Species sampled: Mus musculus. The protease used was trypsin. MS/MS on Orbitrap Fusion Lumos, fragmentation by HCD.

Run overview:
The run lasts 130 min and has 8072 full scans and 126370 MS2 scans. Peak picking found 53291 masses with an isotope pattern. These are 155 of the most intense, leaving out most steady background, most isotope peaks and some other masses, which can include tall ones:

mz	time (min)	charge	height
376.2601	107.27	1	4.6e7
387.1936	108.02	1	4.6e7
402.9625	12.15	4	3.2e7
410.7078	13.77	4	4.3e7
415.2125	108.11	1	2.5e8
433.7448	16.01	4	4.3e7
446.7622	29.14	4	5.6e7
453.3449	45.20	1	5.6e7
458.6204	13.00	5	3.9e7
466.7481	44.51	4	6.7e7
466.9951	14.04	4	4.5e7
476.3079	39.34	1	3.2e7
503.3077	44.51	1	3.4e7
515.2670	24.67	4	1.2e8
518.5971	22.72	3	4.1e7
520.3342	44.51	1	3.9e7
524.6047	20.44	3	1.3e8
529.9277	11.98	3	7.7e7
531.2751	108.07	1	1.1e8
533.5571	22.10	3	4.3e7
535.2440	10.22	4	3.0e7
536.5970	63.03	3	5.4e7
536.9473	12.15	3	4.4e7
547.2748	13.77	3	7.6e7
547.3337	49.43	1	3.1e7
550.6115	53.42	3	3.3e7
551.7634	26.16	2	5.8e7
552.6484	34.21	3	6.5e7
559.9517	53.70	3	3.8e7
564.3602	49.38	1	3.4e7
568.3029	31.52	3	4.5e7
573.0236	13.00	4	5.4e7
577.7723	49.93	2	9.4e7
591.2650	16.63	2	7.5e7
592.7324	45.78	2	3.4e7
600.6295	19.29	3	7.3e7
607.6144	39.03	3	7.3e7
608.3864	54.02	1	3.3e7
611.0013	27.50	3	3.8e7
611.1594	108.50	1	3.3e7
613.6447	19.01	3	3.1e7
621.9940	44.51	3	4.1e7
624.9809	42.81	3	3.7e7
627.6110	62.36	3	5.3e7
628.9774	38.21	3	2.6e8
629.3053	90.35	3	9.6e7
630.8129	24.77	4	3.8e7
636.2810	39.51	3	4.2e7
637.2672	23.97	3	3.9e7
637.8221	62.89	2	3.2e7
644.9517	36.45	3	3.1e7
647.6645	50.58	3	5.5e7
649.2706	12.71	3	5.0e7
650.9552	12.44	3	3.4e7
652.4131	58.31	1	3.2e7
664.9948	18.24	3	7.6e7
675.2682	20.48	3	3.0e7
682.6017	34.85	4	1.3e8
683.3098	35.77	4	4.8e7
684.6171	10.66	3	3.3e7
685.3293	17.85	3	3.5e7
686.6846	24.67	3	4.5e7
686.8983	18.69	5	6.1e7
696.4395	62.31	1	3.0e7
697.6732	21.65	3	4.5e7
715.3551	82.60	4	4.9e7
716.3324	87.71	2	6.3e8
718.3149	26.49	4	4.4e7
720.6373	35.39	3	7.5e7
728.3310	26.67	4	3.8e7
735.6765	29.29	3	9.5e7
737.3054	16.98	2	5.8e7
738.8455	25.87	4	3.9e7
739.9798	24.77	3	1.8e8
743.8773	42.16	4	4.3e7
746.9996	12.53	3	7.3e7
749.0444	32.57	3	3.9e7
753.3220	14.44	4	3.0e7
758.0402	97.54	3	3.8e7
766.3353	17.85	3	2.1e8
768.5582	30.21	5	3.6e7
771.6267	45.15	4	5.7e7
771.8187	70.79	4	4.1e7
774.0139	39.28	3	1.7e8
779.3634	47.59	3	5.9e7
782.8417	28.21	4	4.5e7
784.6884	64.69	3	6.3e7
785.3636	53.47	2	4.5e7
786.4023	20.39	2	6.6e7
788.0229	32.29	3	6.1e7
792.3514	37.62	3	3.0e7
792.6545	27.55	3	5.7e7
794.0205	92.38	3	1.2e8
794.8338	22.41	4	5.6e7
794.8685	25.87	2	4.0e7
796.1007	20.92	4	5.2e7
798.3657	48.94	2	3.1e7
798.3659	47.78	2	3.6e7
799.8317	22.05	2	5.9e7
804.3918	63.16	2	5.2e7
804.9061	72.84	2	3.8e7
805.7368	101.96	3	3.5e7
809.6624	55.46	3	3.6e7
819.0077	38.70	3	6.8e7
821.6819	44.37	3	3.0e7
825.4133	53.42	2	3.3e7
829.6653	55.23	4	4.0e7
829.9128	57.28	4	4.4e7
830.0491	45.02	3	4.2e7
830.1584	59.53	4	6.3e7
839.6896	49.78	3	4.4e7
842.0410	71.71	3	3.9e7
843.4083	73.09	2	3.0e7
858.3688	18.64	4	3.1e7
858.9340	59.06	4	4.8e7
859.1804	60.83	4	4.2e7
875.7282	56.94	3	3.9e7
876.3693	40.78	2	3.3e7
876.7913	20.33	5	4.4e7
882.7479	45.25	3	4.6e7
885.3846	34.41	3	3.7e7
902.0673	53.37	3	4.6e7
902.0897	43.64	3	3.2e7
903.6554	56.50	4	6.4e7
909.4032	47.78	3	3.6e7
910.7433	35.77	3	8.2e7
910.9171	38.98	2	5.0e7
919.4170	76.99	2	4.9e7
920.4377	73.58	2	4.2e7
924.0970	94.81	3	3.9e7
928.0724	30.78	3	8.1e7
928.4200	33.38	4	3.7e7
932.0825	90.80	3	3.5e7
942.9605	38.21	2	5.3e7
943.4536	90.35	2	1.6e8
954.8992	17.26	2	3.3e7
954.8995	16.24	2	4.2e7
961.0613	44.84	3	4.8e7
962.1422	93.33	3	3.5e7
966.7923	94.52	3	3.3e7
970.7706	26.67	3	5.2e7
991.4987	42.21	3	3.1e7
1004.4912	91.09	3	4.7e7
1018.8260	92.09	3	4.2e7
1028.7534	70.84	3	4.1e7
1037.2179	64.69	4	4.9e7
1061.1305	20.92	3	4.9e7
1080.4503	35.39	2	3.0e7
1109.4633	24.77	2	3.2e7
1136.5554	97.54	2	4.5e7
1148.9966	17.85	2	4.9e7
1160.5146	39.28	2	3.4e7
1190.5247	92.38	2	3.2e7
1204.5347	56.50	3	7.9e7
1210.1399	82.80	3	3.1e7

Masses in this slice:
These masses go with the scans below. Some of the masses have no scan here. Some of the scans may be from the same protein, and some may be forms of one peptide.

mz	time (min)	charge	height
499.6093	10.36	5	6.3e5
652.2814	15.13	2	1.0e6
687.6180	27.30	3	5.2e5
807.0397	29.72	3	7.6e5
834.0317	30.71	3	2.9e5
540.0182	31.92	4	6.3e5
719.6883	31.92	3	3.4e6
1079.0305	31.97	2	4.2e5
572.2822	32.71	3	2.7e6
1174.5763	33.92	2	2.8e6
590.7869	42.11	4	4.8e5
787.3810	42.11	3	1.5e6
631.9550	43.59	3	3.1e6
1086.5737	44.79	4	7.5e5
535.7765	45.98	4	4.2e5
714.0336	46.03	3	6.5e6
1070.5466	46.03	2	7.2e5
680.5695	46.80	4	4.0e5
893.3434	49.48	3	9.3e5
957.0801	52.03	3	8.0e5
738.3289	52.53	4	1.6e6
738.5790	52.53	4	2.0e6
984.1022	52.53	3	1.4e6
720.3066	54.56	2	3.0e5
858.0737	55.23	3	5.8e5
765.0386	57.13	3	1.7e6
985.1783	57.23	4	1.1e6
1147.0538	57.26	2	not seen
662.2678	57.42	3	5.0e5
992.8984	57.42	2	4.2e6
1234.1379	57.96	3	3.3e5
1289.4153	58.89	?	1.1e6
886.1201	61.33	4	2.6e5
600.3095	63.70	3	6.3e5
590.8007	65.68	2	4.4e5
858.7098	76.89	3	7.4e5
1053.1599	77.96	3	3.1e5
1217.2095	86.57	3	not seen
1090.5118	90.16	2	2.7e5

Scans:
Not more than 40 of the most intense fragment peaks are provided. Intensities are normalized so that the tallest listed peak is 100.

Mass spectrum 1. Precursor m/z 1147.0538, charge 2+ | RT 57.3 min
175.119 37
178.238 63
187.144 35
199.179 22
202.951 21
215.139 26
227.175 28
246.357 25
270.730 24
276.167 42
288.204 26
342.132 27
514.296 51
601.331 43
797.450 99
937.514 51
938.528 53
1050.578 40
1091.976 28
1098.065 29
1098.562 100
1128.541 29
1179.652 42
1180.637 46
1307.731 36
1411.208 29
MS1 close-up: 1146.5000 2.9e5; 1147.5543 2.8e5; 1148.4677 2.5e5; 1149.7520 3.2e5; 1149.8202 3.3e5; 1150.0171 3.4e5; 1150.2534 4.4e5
Peak identities: 175.12: y1, 288.20: y2, 514.30: y4, 601.33: y5, 797.45: y7, 215.14: b2, 937.51: y9-98, 1307.73: y12-98, 187.14: a2, 1098.07: parent-98^2
Proposed peptide: TLSDVEDQKELAS(ph)PVSPELR - 99%

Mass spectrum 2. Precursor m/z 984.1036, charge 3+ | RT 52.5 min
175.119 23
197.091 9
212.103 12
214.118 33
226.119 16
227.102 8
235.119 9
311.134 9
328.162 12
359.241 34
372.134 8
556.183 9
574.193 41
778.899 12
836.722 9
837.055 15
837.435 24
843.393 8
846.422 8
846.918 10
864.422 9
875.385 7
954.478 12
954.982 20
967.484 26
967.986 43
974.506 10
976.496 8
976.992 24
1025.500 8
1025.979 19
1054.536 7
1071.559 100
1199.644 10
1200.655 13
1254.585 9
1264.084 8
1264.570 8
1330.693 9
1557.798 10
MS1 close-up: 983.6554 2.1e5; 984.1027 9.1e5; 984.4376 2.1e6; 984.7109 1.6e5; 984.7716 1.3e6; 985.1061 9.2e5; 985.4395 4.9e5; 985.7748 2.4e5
Peak identities: 175.12: y1, 359.24: y3, 974.51: y8, 1071.56: y9, 1199.64: y10, 1330.69: y11, 778.90: y13^2, 214.12: b2, 328.16: b3, 1054.54: y9-17, 976.50: y17-98^2, 197.09: b2-17, 311.13: b3-17, 212.10: NP internal, 226.12: PQ internal, 227.10: PE internal, 235.12: PH internal, 372.13: PGGC(cam) internal, 574.19: PGGC(cam)SD internal, 1200.66: y10 iso1
Proposed peptide: VNNPGGC(cam)SDPQTS(ph)PEMKPHSYLDAIR - 75% / VNNPGGC(cam)SDPQT(ph)SPEMKPHSYLDAIR - 10%

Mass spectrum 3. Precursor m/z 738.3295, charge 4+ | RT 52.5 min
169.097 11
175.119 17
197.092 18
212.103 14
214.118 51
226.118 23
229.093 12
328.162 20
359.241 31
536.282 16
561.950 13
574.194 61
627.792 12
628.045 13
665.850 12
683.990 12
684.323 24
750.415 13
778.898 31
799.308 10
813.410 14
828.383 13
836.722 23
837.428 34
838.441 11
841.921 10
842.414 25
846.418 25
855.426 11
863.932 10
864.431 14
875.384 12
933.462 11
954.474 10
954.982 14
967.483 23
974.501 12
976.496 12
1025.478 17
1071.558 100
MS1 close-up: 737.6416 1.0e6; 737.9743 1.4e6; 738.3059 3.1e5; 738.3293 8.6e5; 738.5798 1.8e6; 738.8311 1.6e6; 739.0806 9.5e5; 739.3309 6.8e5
Peak identities: 175.12: y1, 359.24: y3, 750.42: y6, 974.50: y8, 1071.56: y9, 536.28: y9^2, 665.85: y11^2, 778.90: y13^2, 1025.48: y17^2, 683.99: y17^3, 214.12: b2, 328.16: b3, 813.41: y14-98^2, 863.93: y15-98^2, 976.50: y17-98^2, 197.09: b2-17, 212.10: NP internal, 226.12: PQ internal, 229.09: NN internal, 574.19: PGGC(cam)SD internal, 684.32: y17^3 iso1, 864.43: y15-98^2 iso1
Proposed peptide: VNNPGGC(cam)SDPQTS(ph)PEMKPHSYLDAIR - 90%

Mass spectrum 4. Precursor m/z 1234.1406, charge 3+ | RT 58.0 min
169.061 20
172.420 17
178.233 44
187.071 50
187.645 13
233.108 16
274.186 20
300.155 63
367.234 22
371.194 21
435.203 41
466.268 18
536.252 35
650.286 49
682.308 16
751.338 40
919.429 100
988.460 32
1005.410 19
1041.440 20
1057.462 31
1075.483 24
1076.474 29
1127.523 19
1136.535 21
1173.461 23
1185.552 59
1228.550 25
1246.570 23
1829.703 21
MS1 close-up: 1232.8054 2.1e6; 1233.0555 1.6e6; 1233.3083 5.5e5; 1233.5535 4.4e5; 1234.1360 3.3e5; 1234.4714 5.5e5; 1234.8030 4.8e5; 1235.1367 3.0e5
Peak identities: 435.20: y4, 536.25: y5, 650.29: y6, 751.34: y7, 919.43: y9, 1173.46: y11, 187.07: b2, 300.16: b3, 1246.57: b11, 988.46: y10-98, 1075.48: y11-98, 169.06: b2-18, 466.27: b5-18, 1228.55: b11-18
Proposed peptide: EGILADC(cam)EKETC(cam)S(ph)PVS(ph)EGEEFSS(ph)PATNTC(cam)GAK - 70% / EGILADC(cam)EKET(ph)C(cam)S(ph)PVSEGEEFSS(ph)PATNTC(cam)GAK - 15%

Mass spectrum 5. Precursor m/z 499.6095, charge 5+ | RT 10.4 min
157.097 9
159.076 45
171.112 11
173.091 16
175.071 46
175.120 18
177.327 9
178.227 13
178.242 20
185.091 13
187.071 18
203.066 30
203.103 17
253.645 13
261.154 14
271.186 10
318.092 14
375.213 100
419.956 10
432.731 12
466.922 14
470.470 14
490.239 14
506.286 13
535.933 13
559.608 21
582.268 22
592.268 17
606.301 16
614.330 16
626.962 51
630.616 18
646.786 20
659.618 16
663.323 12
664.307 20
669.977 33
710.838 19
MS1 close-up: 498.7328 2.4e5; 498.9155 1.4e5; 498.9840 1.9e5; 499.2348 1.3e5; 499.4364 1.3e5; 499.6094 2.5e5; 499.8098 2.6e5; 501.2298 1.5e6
Peak identities: 175.12: y1, 506.29: y4, 253.65: y4^2, 375.21: y6^2, 432.73: y7^2, 490.24: y8^2, 592.27: y15^3, 630.62: y16^3, 659.62: y17^3, 203.07: b2, 318.09: b3, 582.27: y10-98^2, 646.79: y11-98^2, 710.84: y12-98^2, 175.07: a2, 159.08: DA-28 internal, 187.07: DA internal
Proposed peptide: DSDAESDAGKKES(ph)DDDSRPPHR - 95%

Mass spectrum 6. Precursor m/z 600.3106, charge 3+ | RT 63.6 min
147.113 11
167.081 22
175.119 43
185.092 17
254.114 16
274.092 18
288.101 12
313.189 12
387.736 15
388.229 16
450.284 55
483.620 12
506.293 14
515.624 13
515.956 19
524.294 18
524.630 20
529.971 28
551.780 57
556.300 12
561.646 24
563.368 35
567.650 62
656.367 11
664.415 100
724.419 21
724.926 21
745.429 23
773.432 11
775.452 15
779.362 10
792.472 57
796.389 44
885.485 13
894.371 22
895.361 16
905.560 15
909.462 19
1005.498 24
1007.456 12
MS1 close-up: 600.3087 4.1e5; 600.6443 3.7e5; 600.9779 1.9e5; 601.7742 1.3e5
Peak identities: 175.12: y1, 450.28: y3, 563.37: y4, 664.42: y5, 792.47: y6, 905.56: y7, 724.42: y12^2, 185.09: b2, 894.37: b8, 1007.46: b9, 775.45: y6-17, 387.74: y6-18^2, 388.23: y6-17^2, 167.08: b2-18, 254.11: b3-98, 796.39: b8-98, 909.46: b9-98, 567.65: parent-98^3, 313.19: PSK internal, 656.37: PSKTEI internal, 724.93: y12^2 iso1
Proposed peptide: (ac)-AAS(ph)PSKTEIQTIFKR - 98%

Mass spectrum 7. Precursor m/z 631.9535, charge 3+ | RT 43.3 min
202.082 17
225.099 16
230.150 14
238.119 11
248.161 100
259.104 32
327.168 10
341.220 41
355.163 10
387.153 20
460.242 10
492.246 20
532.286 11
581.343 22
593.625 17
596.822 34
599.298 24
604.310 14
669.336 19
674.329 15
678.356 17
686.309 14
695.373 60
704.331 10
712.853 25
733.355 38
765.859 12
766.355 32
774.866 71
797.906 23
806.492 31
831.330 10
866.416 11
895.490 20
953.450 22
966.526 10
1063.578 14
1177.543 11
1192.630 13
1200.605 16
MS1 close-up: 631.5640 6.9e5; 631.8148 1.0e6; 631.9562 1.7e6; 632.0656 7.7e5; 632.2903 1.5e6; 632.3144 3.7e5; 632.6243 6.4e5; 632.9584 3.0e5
Peak identities: 248.16: y2, 460.24: y4, 202.08: b2, 259.10: b3, 230.15: y2-18, 1200.61: y10-98, 669.34: y11-98^2, 712.85: y12-98^2, 797.91: y14-98^2, 355.16: b4-17, 774.87: b14-98^2, 599.30: parent-98^3
Proposed peptide: SNGLSHSWS(ph)ERIPDTK - 55% / SNGLSHS(ph)WSERIPDTK - 35%

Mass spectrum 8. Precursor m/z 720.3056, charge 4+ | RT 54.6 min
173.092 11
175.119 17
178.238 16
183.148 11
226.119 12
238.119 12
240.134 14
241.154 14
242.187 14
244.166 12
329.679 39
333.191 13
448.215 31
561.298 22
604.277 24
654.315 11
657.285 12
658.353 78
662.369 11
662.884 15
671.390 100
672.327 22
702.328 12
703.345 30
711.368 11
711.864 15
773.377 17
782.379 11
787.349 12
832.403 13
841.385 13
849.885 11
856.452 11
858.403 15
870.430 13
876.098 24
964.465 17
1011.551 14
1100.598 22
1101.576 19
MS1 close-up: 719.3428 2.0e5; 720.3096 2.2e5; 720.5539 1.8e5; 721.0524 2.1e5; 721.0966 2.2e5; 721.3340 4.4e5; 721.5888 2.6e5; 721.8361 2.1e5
Peak identities: 175.12: y1, 333.19: y3, 448.22: y4, 561.30: y5, 658.35: y6, 329.68: y6^2, 773.38: y7, 173.09: b2, 226.12: b3-18, 240.13: AAP internal
Proposed peptide: TAAPS(ph)PDRRDSAS(ph)PGAAS(ph)GLDPLDSAR - 30% / TAAPS(ph)PDRRDS(ph)AS(ph)PGAASGLDPLDSAR - 25% / T(ph)AAPS(ph)PDRRDSAS(ph)PGAASGLDPLDSAR - 5% / TAAPSPDRRDS(ph)AS(ph)PGAAS(ph)GLDPLDSAR - 5%

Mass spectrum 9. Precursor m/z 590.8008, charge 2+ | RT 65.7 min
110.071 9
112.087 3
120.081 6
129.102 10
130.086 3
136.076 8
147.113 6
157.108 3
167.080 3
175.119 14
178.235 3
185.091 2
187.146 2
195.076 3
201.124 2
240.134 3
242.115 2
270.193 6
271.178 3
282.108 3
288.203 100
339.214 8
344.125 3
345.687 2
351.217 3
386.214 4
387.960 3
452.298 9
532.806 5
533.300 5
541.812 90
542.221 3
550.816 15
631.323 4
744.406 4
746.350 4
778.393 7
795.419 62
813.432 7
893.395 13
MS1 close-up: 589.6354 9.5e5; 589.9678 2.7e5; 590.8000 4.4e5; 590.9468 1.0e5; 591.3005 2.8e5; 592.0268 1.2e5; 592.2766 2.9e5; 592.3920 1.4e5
Peak identities: 175.12: y1, 288.20: y2, 631.32: y5, 744.41: y6, 270.19: b2, 893.40: b7, 157.11: y1-18, 271.18: y2-17, 813.43: y7-98, 339.21: b3-98, 452.30: b4-98, 795.42: b7-98, 541.81: parent-98^2, 344.13: PMD internal, 112.09: imm. R-17
Proposed peptide: RLS(ph)LPMDIR - 90%

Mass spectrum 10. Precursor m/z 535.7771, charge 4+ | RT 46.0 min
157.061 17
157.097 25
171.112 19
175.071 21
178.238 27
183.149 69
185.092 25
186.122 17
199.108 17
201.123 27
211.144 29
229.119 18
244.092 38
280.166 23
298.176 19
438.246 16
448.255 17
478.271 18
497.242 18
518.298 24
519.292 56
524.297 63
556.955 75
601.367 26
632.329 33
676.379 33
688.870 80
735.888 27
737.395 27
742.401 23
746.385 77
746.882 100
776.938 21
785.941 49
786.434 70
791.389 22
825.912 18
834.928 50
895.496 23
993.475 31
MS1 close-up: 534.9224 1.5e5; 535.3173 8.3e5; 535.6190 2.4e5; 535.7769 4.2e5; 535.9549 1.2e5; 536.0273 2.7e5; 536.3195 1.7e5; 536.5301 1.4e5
Peak identities: 601.37: y6, 993.48: y9, 497.24: y9^2, 834.93: y15^2, 556.96: y15^3, 175.07: b2, 895.50: y9-98, 448.26: y9-98^2, 785.94: y15-98^2, 157.06: b2-18, 244.09: b3-18, 280.17: SPL-18 internal, 298.18: SPL internal, 676.38: PTVQLH internal
Proposed peptide: SSSPLPTVQLHPQS(ph)PTAGKK - 90%

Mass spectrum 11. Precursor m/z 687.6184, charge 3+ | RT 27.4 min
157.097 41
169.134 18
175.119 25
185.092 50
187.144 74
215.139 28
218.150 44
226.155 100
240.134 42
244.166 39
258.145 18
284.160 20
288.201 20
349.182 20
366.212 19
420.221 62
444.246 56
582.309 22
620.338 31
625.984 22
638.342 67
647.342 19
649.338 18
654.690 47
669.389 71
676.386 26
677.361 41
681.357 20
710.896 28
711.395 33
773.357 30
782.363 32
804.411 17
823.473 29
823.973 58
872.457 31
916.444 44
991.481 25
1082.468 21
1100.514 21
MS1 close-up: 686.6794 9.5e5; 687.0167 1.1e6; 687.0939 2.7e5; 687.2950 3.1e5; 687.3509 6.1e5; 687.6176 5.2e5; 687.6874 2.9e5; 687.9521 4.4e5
Peak identities: 175.12: y1, 349.18: y3, 420.22: y4, 620.34: y6, 677.36: y7, 215.14: b2, 284.16: b3-98, 187.14: a2, 240.13: GSI-18 internal, 258.15: GSI internal
Proposed peptide: TLS(ph)PAKS(ph)PSS(ph)STGSIASSR - 20% / TLS(ph)PAKS(ph)PS(ph)SSTGSIASSR - 20% / TLS(ph)PAKS(ph)PSSS(ph)TGSIASSR - 15% / TLS(ph)PAKSPS(ph)S(ph)STGSIASSR - 5%

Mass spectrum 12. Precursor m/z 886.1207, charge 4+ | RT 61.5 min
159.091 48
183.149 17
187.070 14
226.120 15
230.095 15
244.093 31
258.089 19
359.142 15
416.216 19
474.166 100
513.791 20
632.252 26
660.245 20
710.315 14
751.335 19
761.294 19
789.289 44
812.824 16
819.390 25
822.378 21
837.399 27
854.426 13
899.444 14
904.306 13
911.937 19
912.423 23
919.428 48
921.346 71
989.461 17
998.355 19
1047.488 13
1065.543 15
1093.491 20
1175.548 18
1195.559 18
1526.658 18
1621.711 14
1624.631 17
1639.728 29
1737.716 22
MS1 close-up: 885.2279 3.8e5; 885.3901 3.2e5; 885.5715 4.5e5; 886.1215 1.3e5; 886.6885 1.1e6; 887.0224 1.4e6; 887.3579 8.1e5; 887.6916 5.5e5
Peak identities: 751.34: y7, 822.38: y8, 919.43: y9, 1093.49: y11, 187.07: b2, 1624.63: b29-18^2
Proposed peptide: EGILADC(cam)EKETC(cam)S(ph)PVSEGEEFSSPATNTC(cam)GAK with an M+1 precursor - 45% / EGILADC(cam)EKETC(cam)SPVS(ph)EGEEFSSPATNTC(cam)GAK with an M+1 precursor - 5% / EGILADC(cam)EKET(ph)C(cam)SPVSEGEEFSSPATNTC(cam)GAK with an M+1 precursor - 5%

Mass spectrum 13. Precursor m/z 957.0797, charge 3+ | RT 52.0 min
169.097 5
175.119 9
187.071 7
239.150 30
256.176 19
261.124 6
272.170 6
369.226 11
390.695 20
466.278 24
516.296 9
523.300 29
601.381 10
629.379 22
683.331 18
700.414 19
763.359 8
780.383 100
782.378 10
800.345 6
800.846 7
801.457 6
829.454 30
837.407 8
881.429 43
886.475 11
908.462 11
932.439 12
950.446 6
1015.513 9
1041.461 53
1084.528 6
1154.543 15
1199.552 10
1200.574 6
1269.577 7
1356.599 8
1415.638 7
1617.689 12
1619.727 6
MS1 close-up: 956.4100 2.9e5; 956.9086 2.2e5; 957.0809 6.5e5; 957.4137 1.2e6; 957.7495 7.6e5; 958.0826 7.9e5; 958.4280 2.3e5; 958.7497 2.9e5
Peak identities: 175.12: y1, 272.17: y2, 369.23: y3, 466.28: y4, 523.30: y5, 683.33: y6, 780.38: y7, 390.70: y7^2, 881.43: y8, 1041.46: y9, 1154.54: y10, 1269.58: y11, 1356.60: y12, 256.18: b2, 516.30: b4, 629.38: b5, 700.41: b6, 829.45: b7, 886.48: b8, 1015.51: b9, 763.36: y7-17, 239.15: b2-17, 1084.53: b10-98, 1199.55: b11-98, 1415.64: b13-98, 1617.69: b15-98, 601.38: a5, 801.46: a7, 187.07: EG internal, 261.12: PY internal
Proposed peptide: VRPYIAEGES(ph)DTDSDLC(cam)TPC(cam)GPPPR - 90% / VRPYIAEGESDT(ph)DSDLC(cam)TPC(cam)GPPPR - 10%

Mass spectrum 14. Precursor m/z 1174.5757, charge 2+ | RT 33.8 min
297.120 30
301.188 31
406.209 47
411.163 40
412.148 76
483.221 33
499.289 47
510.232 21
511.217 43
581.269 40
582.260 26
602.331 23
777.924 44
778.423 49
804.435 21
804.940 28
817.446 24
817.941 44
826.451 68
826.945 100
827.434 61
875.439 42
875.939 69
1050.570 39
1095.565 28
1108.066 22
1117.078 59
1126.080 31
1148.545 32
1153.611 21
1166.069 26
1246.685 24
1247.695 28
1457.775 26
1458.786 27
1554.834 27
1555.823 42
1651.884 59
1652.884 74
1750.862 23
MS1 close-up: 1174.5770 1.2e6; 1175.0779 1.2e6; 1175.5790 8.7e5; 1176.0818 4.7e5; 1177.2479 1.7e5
Peak identities: 301.19: y3, 499.29: y5, 1148.55: y10, 875.44: y16^2, 1050.57: y10-98, 1246.69: y12-98, 1457.78: y14-98, 1554.83: y15-98, 777.92: y15-98^2, 1651.88: y16-98, 826.45: y16-98^2, 297.12: b3-17, 411.16: b4-18, 412.15: b4-17, 510.23: b5-18, 511.22: b5-17, 581.27: b6-18, 582.26: b6-17, 1166.07: parent-17^2, 406.21: PPPN internal, 602.33: PPPNPV internal, 778.42: y15-98^2 iso1, 875.94: y16^2 iso1, 1247.70: y12-98 iso1, 1458.79: y14-98 iso1, 1652.88: y16-98 iso1
Proposed peptide: QGQDVAPPPNPVPQRTS(ph)PTGPK - 80% / QGQDVAPPPNPVPQRT(ph)SPTGPK - 10%

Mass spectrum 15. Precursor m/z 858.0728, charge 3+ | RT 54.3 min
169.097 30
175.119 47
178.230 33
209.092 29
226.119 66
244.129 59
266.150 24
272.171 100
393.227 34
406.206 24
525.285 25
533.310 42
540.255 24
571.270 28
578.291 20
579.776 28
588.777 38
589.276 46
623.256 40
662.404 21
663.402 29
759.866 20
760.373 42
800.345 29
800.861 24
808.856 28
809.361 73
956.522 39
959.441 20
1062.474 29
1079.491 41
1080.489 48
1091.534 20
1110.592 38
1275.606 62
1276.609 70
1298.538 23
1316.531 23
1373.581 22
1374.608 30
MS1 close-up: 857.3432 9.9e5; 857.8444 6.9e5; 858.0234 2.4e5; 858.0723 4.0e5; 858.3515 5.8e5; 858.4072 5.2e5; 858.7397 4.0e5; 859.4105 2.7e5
Peak identities: 175.12: y1, 272.17: y2, 623.26: y5, 959.44: y9, 808.86: y16^2, 169.10: b2, 266.15: b3, 533.31: b6, 956.52: b11, 1110.59: b13, 525.29: y5-98, 759.87: y16-98^2, 800.35: y16-17^2
Proposed peptide: APPGPLPPAASPGPPAAS(ph)PPAAPSS(ph)PR - 80% / APPGPLPPAASPGPPAAS(ph)PPAAPS(ph)SPR - 10%

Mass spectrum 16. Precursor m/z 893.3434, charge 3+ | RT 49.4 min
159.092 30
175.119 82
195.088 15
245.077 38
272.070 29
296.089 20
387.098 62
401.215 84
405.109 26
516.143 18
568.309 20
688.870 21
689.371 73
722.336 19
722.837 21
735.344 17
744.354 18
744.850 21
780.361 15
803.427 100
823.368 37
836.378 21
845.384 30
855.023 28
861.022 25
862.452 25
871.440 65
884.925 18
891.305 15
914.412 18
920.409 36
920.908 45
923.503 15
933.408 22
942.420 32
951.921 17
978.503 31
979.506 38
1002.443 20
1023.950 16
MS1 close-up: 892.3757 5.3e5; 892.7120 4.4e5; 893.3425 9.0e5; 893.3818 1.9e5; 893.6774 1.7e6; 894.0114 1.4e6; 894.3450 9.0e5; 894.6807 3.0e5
Peak identities: 175.12: y1, 401.22: y3, 405.11: b3, 891.31: b7, 923.50: y8-98, 744.35: y12-98^2, 845.38: y14-98^2, 942.42: y16-98^2, 1023.95: y17-98^2, 272.07: b2-18, 387.10: b3-18, 516.14: b4-18, 159.09: imm. W, 744.85: y12-98^2 iso1
Proposed peptide: EC(cam)DEYGHSDSC(cam)WMPVRTS(ph)PER - 80% / EC(cam)DEYGHSDSC(cam)WMPVRT(ph)SPER - 10%

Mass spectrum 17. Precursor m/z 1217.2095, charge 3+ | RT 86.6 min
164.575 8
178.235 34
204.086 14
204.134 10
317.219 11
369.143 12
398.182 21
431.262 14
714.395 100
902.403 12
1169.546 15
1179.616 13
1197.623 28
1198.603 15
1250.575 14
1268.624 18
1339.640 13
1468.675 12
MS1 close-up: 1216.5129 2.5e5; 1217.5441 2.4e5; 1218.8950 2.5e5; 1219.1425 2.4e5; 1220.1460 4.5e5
Peak identities: 204.13: y2, 317.22: y3, 431.26: y4, 714.40: y6, 1197.62: y11, 1169.55: b11, 1268.62: b12, 1339.64: b13, 1179.62: y11-18, 398.18: PWN internal
Proposed peptide: (ac)-SGEDSEVRPVAVAEGSSNGSSGSPS(ph)PGDTLPWNLGK - 35% / (ac)-SGEDSEVRPVAVAEGSSNGSSGS(ph)PSPGDTLPWNLGK - 25% / (ac)-SGEDSEVRPVAVAEGS(ph)SNGSSGSPSPGDTLPWNLGK - 5% / (ac)-SGEDSEVRPVAVAEGSSNGSS(ph)GSPSPGDTLPWNLGK - 5%

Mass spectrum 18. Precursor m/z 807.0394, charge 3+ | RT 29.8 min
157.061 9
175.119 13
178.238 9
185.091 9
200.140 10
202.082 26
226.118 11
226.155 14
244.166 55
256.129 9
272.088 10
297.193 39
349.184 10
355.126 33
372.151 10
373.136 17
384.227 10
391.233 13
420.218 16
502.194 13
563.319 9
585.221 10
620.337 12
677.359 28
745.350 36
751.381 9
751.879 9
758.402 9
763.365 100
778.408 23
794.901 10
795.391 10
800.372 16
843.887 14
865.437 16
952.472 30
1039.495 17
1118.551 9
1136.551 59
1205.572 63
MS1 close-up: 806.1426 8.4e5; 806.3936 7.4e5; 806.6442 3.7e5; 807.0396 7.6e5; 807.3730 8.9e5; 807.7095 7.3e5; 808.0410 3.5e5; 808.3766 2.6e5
Peak identities: 175.12: y1, 349.18: y3, 420.22: y4, 620.34: y6, 677.36: y7, 778.41: y8, 865.44: y9, 952.47: y10, 1039.50: y11, 1136.55: y12, 800.37: y16^2, 843.89: y17^2, 202.08: b2, 1118.55: y12-18, 1205.57: y13-98, 751.38: y16-98^2, 794.90: y17-98^2, 272.09: b3-17, 372.15: b4-18, 373.14: b4-17, 185.09: SP internal, 200.14: AK internal, 256.13: SPA internal, 297.19: PAK internal, 384.23: SPAK internal, 751.88: y16-98^2 iso1
Proposed peptide: SNSTETLSPAKS(ph)PSSSTGSIASSR - 98%

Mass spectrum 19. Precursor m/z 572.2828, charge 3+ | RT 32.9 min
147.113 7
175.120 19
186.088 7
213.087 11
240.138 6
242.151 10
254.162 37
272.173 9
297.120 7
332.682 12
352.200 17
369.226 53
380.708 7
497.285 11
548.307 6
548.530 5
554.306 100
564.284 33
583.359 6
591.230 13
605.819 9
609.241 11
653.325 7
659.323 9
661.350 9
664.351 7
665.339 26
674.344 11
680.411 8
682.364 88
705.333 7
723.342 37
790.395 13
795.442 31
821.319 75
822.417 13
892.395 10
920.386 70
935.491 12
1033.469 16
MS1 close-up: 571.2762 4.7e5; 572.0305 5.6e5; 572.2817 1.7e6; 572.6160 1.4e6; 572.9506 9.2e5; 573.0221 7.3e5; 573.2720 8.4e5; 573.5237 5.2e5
Peak identities: 175.12: y1, 272.17: y2, 369.23: y3, 497.29: y4, 554.31: y5, 682.36: y6, 795.44: y7, 254.16: b2, 609.24: b5, 821.32: b7, 920.39: b8, 1033.47: b9, 352.20: y3-17, 665.34: y6-17, 591.23: b5-18, 723.34: b7-98, 822.42: b8-98, 935.49: b9-98, 892.40: a8, 186.09: QG internal, 213.09: PD internal, 242.15: LQ internal
Proposed peptide: RPS(ph)TSPDVLQGQPPR - 55% / RPSTS(ph)PDVLQGQPPR - 30% / RPST(ph)SPDVLQGQPPR - 10%

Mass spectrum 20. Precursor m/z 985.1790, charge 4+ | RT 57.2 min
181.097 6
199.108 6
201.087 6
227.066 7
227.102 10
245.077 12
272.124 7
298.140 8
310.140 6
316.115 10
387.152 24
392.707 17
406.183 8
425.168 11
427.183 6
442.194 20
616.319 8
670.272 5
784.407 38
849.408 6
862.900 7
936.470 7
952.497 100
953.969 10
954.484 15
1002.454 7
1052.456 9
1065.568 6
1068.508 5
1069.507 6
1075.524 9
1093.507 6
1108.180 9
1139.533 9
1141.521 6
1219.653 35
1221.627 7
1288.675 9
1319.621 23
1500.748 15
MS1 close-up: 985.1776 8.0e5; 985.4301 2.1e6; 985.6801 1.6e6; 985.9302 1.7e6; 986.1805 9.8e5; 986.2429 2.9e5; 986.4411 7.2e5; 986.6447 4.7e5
Peak identities: 616.32: y5, 784.41: y7, 392.71: y7^2, 952.50: y9, 1219.65: y12, 1002.45: y20^2, 272.12: b3, 387.15: b4, 1288.68: y13-98, 1500.75: y15-98, 199.11: PE-28 internal, 201.09: AE internal, 227.07: ED-18 internal, 227.10: PE internal, 245.08: ED internal, 298.14: PEA internal, 316.12: AED internal, 406.18: PGGGH internal, 427.18: PEAE internal, 670.27: PEAEQD internal
Proposed peptide: AAEDMPEAEQDLERAPT(ph)PGGGHPDS(ph)PGLPAPAGQQQR - 90%

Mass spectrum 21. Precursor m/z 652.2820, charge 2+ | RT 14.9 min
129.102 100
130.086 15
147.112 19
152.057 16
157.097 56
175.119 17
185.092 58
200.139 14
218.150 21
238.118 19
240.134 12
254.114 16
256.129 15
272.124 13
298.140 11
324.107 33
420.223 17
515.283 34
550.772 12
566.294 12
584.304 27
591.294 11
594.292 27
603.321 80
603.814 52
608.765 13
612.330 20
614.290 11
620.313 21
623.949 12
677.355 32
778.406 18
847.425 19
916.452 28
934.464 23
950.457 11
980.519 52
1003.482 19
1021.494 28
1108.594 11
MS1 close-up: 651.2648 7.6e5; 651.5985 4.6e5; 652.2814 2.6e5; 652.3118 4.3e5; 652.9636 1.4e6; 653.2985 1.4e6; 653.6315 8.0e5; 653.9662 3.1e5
Compared with scan 18, the neutral mass is about 1115.55 Da lighter. The peaks in common include that scan's y1, y4, y7 and y8.
Peak identities: 175.12: y1, 420.22: y4, 677.36: y7, 778.41: y8, 608.77: y12^2, 185.09: b2, 272.12: b3, 847.43: y9-98, 934.46: y10-98, 1021.49: y11-98, 254.11: b3-18, 157.10: a2
Proposed peptide: SPSSS(ph)TGSIASSR - 90% / SPSS(ph)STGSIASSR - 5%

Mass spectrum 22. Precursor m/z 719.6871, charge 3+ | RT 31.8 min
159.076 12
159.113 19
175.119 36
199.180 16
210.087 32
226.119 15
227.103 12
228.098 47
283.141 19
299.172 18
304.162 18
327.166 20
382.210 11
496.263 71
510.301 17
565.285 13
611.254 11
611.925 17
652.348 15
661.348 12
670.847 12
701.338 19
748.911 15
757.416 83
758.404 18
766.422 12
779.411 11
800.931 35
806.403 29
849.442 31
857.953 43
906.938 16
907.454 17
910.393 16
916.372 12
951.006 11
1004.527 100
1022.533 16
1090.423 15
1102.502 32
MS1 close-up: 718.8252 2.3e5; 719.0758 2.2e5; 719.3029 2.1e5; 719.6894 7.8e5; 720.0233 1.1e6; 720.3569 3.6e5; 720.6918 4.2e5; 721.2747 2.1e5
Peak identities: 175.12: y1, 496.26: y4, 1102.50: y9, 701.34: y12^2, 806.40: y14^2, 906.94: y16^2, 159.08: b2, 565.29: y5-98, 779.41: y7-98, 1004.53: y9-98, 652.35: y12-98^2, 757.42: y14-98^2, 800.93: y15-98^2, 857.95: y16-98^2, 951.01: y18-98^2, 228.10: b3-18, 327.17: b4-18, 226.12: PQ internal, 382.21: PLGN internal, 510.30: PLGNK internal
Proposed peptide: ASSVNSPLGNKPQTLS(ph)PSHR - 99%

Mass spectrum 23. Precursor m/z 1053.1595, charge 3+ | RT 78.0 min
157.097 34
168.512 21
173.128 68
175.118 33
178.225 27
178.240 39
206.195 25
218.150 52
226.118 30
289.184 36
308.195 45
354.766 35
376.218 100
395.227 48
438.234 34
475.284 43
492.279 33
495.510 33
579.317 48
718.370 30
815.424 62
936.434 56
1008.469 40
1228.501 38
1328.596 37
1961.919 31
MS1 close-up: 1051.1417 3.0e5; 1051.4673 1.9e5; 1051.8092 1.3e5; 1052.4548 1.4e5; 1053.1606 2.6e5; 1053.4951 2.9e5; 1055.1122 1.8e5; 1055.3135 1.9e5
Peak identities: 218.15: y2, 289.18: y3, 376.22: y4, 475.28: y5, 718.37: y7, 815.42: y8, 579.32: b6, 936.43: y18-98^2, 173.13: a2, 226.12: PQ internal, 308.20: PPI internal, 395.23: SPPI internal, 492.28: PSPPI internal
Proposed peptide: TVPSPPISPQALVEGENDEQSS(ph)PDQVSAAK - 45% / TVPSPPISPQALVEGENDEQS(ph)SPDQVSAAK - 15% / TVPSPPIS(ph)PQALVEGENDEQSSPDQVSAAK - 15% / TVPS(ph)PPISPQALVEGENDEQSSPDQVSAAK - 10%

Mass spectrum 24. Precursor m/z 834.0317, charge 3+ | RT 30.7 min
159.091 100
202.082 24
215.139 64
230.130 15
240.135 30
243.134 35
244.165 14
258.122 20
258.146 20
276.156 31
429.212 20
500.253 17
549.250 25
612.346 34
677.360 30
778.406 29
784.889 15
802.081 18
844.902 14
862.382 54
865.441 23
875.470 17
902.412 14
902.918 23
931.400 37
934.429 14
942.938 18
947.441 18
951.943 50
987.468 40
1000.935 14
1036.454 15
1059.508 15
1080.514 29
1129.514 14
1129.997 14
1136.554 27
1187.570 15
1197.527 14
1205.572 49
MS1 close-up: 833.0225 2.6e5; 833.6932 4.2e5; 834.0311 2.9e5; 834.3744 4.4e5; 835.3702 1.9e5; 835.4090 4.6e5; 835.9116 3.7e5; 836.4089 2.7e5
Peak identities: 677.36: y7, 778.41: y8, 865.44: y9, 1136.55: y12, 202.08: b2, 1205.57: y13-98, 931.40: y18-18^2, 1197.53: y23-18^2, 240.14: GSI-18 internal, 258.15: GSI internal
Proposed peptide: SNSTETLS(ph)PAKS(ph)PSSSTGSIASSR with an M+1 precursor - 20% / SNS(ph)TETLSPAKS(ph)PSSSTGSIASSR with an M+1 precursor - 15% / SNST(ph)ETLSPAKS(ph)PSSSTGSIASSR with an M+1 precursor - 10% / SNSTET(ph)LSPAKS(ph)PSSSTGSIASSR with an M+1 precursor - 5%

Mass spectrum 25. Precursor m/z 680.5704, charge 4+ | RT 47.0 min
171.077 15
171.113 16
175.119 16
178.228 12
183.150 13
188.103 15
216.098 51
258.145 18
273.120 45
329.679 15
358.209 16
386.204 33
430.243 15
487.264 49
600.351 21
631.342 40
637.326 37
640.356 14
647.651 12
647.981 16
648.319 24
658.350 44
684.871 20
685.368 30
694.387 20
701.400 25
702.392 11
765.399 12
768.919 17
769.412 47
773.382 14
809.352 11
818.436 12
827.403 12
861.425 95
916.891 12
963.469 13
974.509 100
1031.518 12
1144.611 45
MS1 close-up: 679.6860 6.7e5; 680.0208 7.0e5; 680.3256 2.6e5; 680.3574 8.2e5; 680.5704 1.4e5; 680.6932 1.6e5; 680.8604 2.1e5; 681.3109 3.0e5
Peak identities: 175.12: y1, 658.35: y6, 329.68: y6^2, 773.38: y7, 809.35: b16^2, 916.89: b19^2, 216.10: y4-17^2
Proposed peptide: TAAPSPDRRDSAS(ph)PGAASGLDPLDSAR with an M+1 precursor - 25% / TAAPS(ph)PDRRDSASPGAASGLDPLDSAR with an M+1 precursor - 20% / T(ph)AAPSPDRRDSASPGAASGLDPLDSAR with an M+1 precursor - 10% / TAAPSPDRRDS(ph)ASPGAASGLDPLDSAR with an M+1 precursor - 5%

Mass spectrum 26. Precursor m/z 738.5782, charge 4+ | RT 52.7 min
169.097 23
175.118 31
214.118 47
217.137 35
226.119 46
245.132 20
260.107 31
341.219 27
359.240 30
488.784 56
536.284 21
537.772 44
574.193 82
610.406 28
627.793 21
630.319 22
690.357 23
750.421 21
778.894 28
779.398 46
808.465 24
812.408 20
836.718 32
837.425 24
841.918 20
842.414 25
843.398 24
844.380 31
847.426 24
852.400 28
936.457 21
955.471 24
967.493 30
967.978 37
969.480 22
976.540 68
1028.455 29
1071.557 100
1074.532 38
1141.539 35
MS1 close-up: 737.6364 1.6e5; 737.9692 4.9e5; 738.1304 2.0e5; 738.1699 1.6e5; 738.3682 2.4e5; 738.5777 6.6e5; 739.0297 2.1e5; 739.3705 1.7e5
Peak identities: 175.12: y1, 359.24: y3, 1071.56: y9, 536.28: y9^2, 778.89: y13^2, 214.12: b2, 574.19: PGGC(cam)SD internal, 779.40: y13^2 iso1
Proposed peptide: VNNPGGC(cam)SDPQTS(ph)PEMKPHSYLDAIR with an M+1 precursor - 40% / VNNPGGC(cam)SDPQT(ph)SPEMKPHSYLDAIR with an M+1 precursor - 10% / VNNPGGC(cam)S(ph)DPQTSPEMKPHSYLDAIR with an M+1 precursor - 10%

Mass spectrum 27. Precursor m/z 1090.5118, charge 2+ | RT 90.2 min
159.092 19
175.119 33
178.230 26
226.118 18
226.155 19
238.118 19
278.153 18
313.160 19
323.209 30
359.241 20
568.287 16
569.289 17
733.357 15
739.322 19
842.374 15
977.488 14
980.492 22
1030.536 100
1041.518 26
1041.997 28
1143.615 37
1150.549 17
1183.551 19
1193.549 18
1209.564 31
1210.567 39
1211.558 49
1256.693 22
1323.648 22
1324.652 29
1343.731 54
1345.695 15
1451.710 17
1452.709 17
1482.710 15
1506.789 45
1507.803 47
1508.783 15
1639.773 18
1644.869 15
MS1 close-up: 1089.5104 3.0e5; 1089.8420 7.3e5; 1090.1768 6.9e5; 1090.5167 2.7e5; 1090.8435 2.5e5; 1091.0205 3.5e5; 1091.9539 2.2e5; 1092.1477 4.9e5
Peak identities: 175.12: y1, 359.24: y3, 733.36: y6, 1030.54: y9, 1143.62: y10, 1256.69: y11, 1343.73: y12, 1506.79: y13, 739.32: b7-98, 1041.52: parent-98^2, 1507.80: y13 iso1
Proposed peptide: S(ph)NSPAHYSLLPSLQMDALR - 80% / SNS(ph)PAHYSLLPSLQMDALR - 5%

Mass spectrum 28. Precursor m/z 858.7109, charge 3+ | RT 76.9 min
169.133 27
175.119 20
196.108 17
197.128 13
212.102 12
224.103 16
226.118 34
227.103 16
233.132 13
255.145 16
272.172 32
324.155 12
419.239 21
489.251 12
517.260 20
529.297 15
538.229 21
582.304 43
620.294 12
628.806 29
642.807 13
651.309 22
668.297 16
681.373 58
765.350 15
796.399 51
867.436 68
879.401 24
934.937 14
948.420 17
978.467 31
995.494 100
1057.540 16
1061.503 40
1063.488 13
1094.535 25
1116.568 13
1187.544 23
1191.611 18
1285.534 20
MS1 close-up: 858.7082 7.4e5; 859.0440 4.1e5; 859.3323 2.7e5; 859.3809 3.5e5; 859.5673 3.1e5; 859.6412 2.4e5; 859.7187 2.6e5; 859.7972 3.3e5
Peak identities: 175.12: y1, 272.17: y2, 419.24: y3, 582.30: y4, 681.37: y5, 796.40: y6, 867.44: y7, 995.49: y8, 1191.61: y10, 538.23: b5, 651.31: b6, 765.35: b7, 879.40: b8, 255.15: y2-17, 978.47: y8-17, 489.25: y8-18^2, 948.42: b9-98, 1061.50: b10-98, 1285.53: b12-98, 169.13: PV-28 internal, 197.13: PV internal
Proposed peptide: LDDGHLNNS(ph)LGS(ph)PVQADVYFPR - 99%

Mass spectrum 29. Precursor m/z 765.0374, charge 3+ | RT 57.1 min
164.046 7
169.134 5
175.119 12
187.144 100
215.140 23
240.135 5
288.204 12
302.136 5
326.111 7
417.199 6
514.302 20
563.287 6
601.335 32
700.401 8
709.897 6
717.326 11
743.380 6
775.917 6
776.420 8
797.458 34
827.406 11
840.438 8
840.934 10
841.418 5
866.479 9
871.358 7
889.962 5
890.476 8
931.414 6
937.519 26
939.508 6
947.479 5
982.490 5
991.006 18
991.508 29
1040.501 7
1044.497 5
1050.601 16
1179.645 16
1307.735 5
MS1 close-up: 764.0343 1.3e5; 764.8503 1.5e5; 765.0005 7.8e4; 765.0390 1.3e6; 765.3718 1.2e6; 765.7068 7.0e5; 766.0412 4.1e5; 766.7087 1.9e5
Same neutral mass as scan 1, in a different charge state and at about the same time. Shared peaks include scan 1's b2, y1, y2, y4, y5 and y7.
Peak identities: 175.12: y1, 288.20: y2, 514.30: y4, 601.34: y5, 700.40: y6, 797.46: y7, 215.14: b2, 417.20: b4, 866.48: y8-98, 937.52: y9-98, 1050.60: y10-98, 1179.65: y11-98, 1307.74: y12-98, 775.92: y14-98^2, 840.44: y15-98^2, 889.96: y16-98^2, 947.48: y17-98^2, 991.01: y18-98^2, 841.42: b16-98^2, 187.14: a2, 302.14: SDV internal, 776.42: y14-98^2 iso1, 840.93: y15-98^2 iso1, 991.51: y18-98^2 iso1
Proposed peptide: TLSDVEDQKELAS(ph)PVSPELR - 99%

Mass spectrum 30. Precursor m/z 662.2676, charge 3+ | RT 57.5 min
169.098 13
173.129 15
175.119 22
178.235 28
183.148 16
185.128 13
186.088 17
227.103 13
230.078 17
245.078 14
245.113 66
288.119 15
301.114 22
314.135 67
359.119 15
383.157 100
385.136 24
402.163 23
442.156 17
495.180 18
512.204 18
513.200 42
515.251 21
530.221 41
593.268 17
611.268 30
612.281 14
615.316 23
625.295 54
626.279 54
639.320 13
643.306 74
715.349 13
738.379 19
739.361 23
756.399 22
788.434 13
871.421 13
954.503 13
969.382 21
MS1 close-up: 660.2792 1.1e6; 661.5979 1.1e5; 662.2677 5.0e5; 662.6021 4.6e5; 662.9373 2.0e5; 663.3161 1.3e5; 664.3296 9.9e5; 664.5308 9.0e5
Peak identities: 245.11: y2, 530.22: b5, 643.31: b6, 756.40: b7, 227.10: y2-18, 314.14: y3-98, 442.16: b4-17, 512.20: b5-18, 513.20: b5-17, 625.30: b6-18, 626.28: b6-17, 738.38: b7-18, 739.36: b7-17, 185.13: AL internal, 186.09: AN internal, 230.08: ND internal, 245.08: DE internal, 288.12: SEA internal, 301.11: AND internal, 359.12: NDE internal, 402.16: NSEA internal
Proposed peptide: QNSEALIANDELDC(cam)S(ph)PE - 90%

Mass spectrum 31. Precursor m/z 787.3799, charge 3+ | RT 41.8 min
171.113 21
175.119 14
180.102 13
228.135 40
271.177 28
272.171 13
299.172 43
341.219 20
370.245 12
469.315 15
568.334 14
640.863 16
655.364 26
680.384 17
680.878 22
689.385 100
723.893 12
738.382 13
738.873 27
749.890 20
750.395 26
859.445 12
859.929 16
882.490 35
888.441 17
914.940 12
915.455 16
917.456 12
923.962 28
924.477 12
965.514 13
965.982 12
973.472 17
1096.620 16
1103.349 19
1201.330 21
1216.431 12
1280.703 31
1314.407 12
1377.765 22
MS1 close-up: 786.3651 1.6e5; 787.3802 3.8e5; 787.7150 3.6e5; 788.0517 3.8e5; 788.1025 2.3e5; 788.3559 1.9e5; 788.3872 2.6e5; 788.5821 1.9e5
Peak identities: 568.33: y5, 655.36: y6, 882.49: y8, 1096.62: y10, 1280.70: y12, 640.86: y12^2, 1377.77: y13, 689.39: y13^2, 859.93: y16^2, 171.11: b2, 228.14: b3, 299.17: b4, 680.38: y13-18^2, 680.88: y13-17^2, 723.89: y14-98^2, 271.18: a4, 341.22: LNL internal
Proposed peptide: LGGAVEDSSS(ph)PPSTLNLSGAHRK - 95%

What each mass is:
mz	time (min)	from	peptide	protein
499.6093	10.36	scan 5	DSDAESDAGKKES(ph)DDDSRPPHR	Mtcl3
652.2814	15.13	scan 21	SPSSS(ph)TGSIASSR (site uncertain)	Adam22
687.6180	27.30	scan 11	TLS(ph)PAKS(ph)PSS(ph)STGSIASSR (only a guess)	Adam22, if the peptide is right
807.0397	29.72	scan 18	SNSTETLSPAKS(ph)PSSSTGSIASSR	Adam22
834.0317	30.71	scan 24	SNSTETLS(ph)PAKS(ph)PSSSTGSIASSR with an M+1 precursor (only a guess)	Adam22, if the peptide is right
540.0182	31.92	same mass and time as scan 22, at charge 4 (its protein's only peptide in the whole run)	ASSVNSPLGNKPQTLS(ph)PSHR	Zc2hc1a (rests on one peptide)
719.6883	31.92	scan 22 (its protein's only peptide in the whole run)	ASSVNSPLGNKPQTLS(ph)PSHR	Zc2hc1a (rests on one peptide)
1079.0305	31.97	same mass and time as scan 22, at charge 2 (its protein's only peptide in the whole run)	ASSVNSPLGNKPQTLS(ph)PSHR	Zc2hc1a (rests on one peptide)
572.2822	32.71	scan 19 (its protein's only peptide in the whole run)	RPS(ph)TSPDVLQGQPPR (site uncertain)	Ube2j1 (rests on one peptide)
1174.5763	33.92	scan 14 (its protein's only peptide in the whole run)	QGQDVAPPPNPVPQRTS(ph)PTGPK (site uncertain)	Mapre3 (rests on one peptide)
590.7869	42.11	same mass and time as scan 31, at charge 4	LGGAVEDSSS(ph)PPSTLNLSGAHRK	Atcay
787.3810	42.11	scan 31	LGGAVEDSSS(ph)PPSTLNLSGAHRK	Atcay
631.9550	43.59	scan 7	SNGLSHSWS(ph)ERIPDTK (site uncertain)	Adam22
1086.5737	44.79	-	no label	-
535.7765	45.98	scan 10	SSSPLPTVQLHPQS(ph)PTAGKK	Pcdh7
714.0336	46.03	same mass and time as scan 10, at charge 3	SSSPLPTVQLHPQS(ph)PTAGKK	Pcdh7
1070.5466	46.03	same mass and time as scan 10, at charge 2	SSSPLPTVQLHPQS(ph)PTAGKK	Pcdh7
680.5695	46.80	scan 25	TAAPSPDRRDSAS(ph)PGAASGLDPLDSAR with an M+1 precursor (only a guess)	Hcn2, if the peptide is right
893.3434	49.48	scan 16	EC(cam)DEYGHSDSC(cam)WMPVRTS(ph)PER (site uncertain)	Pcdh7
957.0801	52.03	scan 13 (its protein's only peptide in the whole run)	VRPYIAEGES(ph)DTDSDLC(cam)TPC(cam)GPPPR (site uncertain)	Kcnq2 (or a close relative) (rests on one peptide)
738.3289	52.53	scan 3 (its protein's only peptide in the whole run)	VNNPGGC(cam)SDPQTS(ph)PEMKPHSYLDAIR	Mkrn2 (rests on one peptide)
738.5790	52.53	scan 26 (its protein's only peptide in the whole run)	VNNPGGC(cam)SDPQTS(ph)PEMKPHSYLDAIR with an M+1 precursor (only a guess)	Mkrn2, if the peptide is right (rests on one peptide)
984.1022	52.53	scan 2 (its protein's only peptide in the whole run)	VNNPGGC(cam)SDPQTS(ph)PEMKPHSYLDAIR (site uncertain)	Mkrn2 (rests on one peptide)
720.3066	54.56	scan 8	TAAPS(ph)PDRRDSAS(ph)PGAAS(ph)GLDPLDSAR (only a guess)	Hcn2, if the peptide is right
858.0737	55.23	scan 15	APPGPLPPAASPGPPAAS(ph)PPAAPSS(ph)PR (site uncertain)	Hcn2
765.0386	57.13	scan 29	TLSDVEDQKELAS(ph)PVSPELR	Ubr4
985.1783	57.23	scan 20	AAEDMPEAEQDLERAPT(ph)PGGGHPDS(ph)PGLPAPAGQQQR	Apba1
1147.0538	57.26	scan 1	TLSDVEDQKELAS(ph)PVSPELR	Ubr4
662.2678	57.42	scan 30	QNSEALIANDELDC(cam)S(ph)PE	Slc7a14
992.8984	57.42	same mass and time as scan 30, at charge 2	QNSEALIANDELDC(cam)S(ph)PE	Slc7a14
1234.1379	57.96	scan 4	EGILADC(cam)EKETC(cam)S(ph)PVS(ph)EGEEFSS(ph)PATNTC(cam)GAK (uncertain)	Slc7a14, if the peptide is right
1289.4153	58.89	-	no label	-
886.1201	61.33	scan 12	EGILADC(cam)EKETC(cam)S(ph)PVSEGEEFSSPATNTC(cam)GAK with an M+1 precursor (only a guess)	Slc7a14, if the peptide is right
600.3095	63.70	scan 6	(ac)-AAS(ph)PSKTEIQTIFKR	Arfgap2
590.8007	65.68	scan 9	RLS(ph)LPMDIR	Cdk18
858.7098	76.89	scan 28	LDDGHLNNS(ph)LGS(ph)PVQADVYFPR	Lgalsl
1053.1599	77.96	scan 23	TVPSPPISPQALVEGENDEQSS(ph)PDQVSAAK (site uncertain)	Ubr4
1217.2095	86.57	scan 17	(ac)-SGEDSEVRPVAVAEGSSNGSSGSPS(ph)PGDTLPWNLGK (only a guess)	Plec, if the peptide is right
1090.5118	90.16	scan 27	S(ph)NSPAHYSLLPSLQMDALR (site uncertain)	Cnksr2

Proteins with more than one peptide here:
- Scans 1, 23 and 29: 2 peptides of E3 ubiquitin-protein ligase UBR4 (Ubr4, A2AN08). These scans cover residues 166-185 and 205-234 of its 5180 residues.
- Scans 7, 18 and 21: 3 peptides of Disintegrin and metalloproteinase domain-containing protein 22 (Adam22, Q9R1V6). These scans cover residues 802-817 and 853-876 of its 904 residues. Scans 11 and 24 may belong here too.
- Scans 10 and 16: 2 peptides of Protocadherin 7 (Pcdh7, A0A0A6YY83). These scans cover residues 998-1017 and 1147-1167 of its 1255 residues.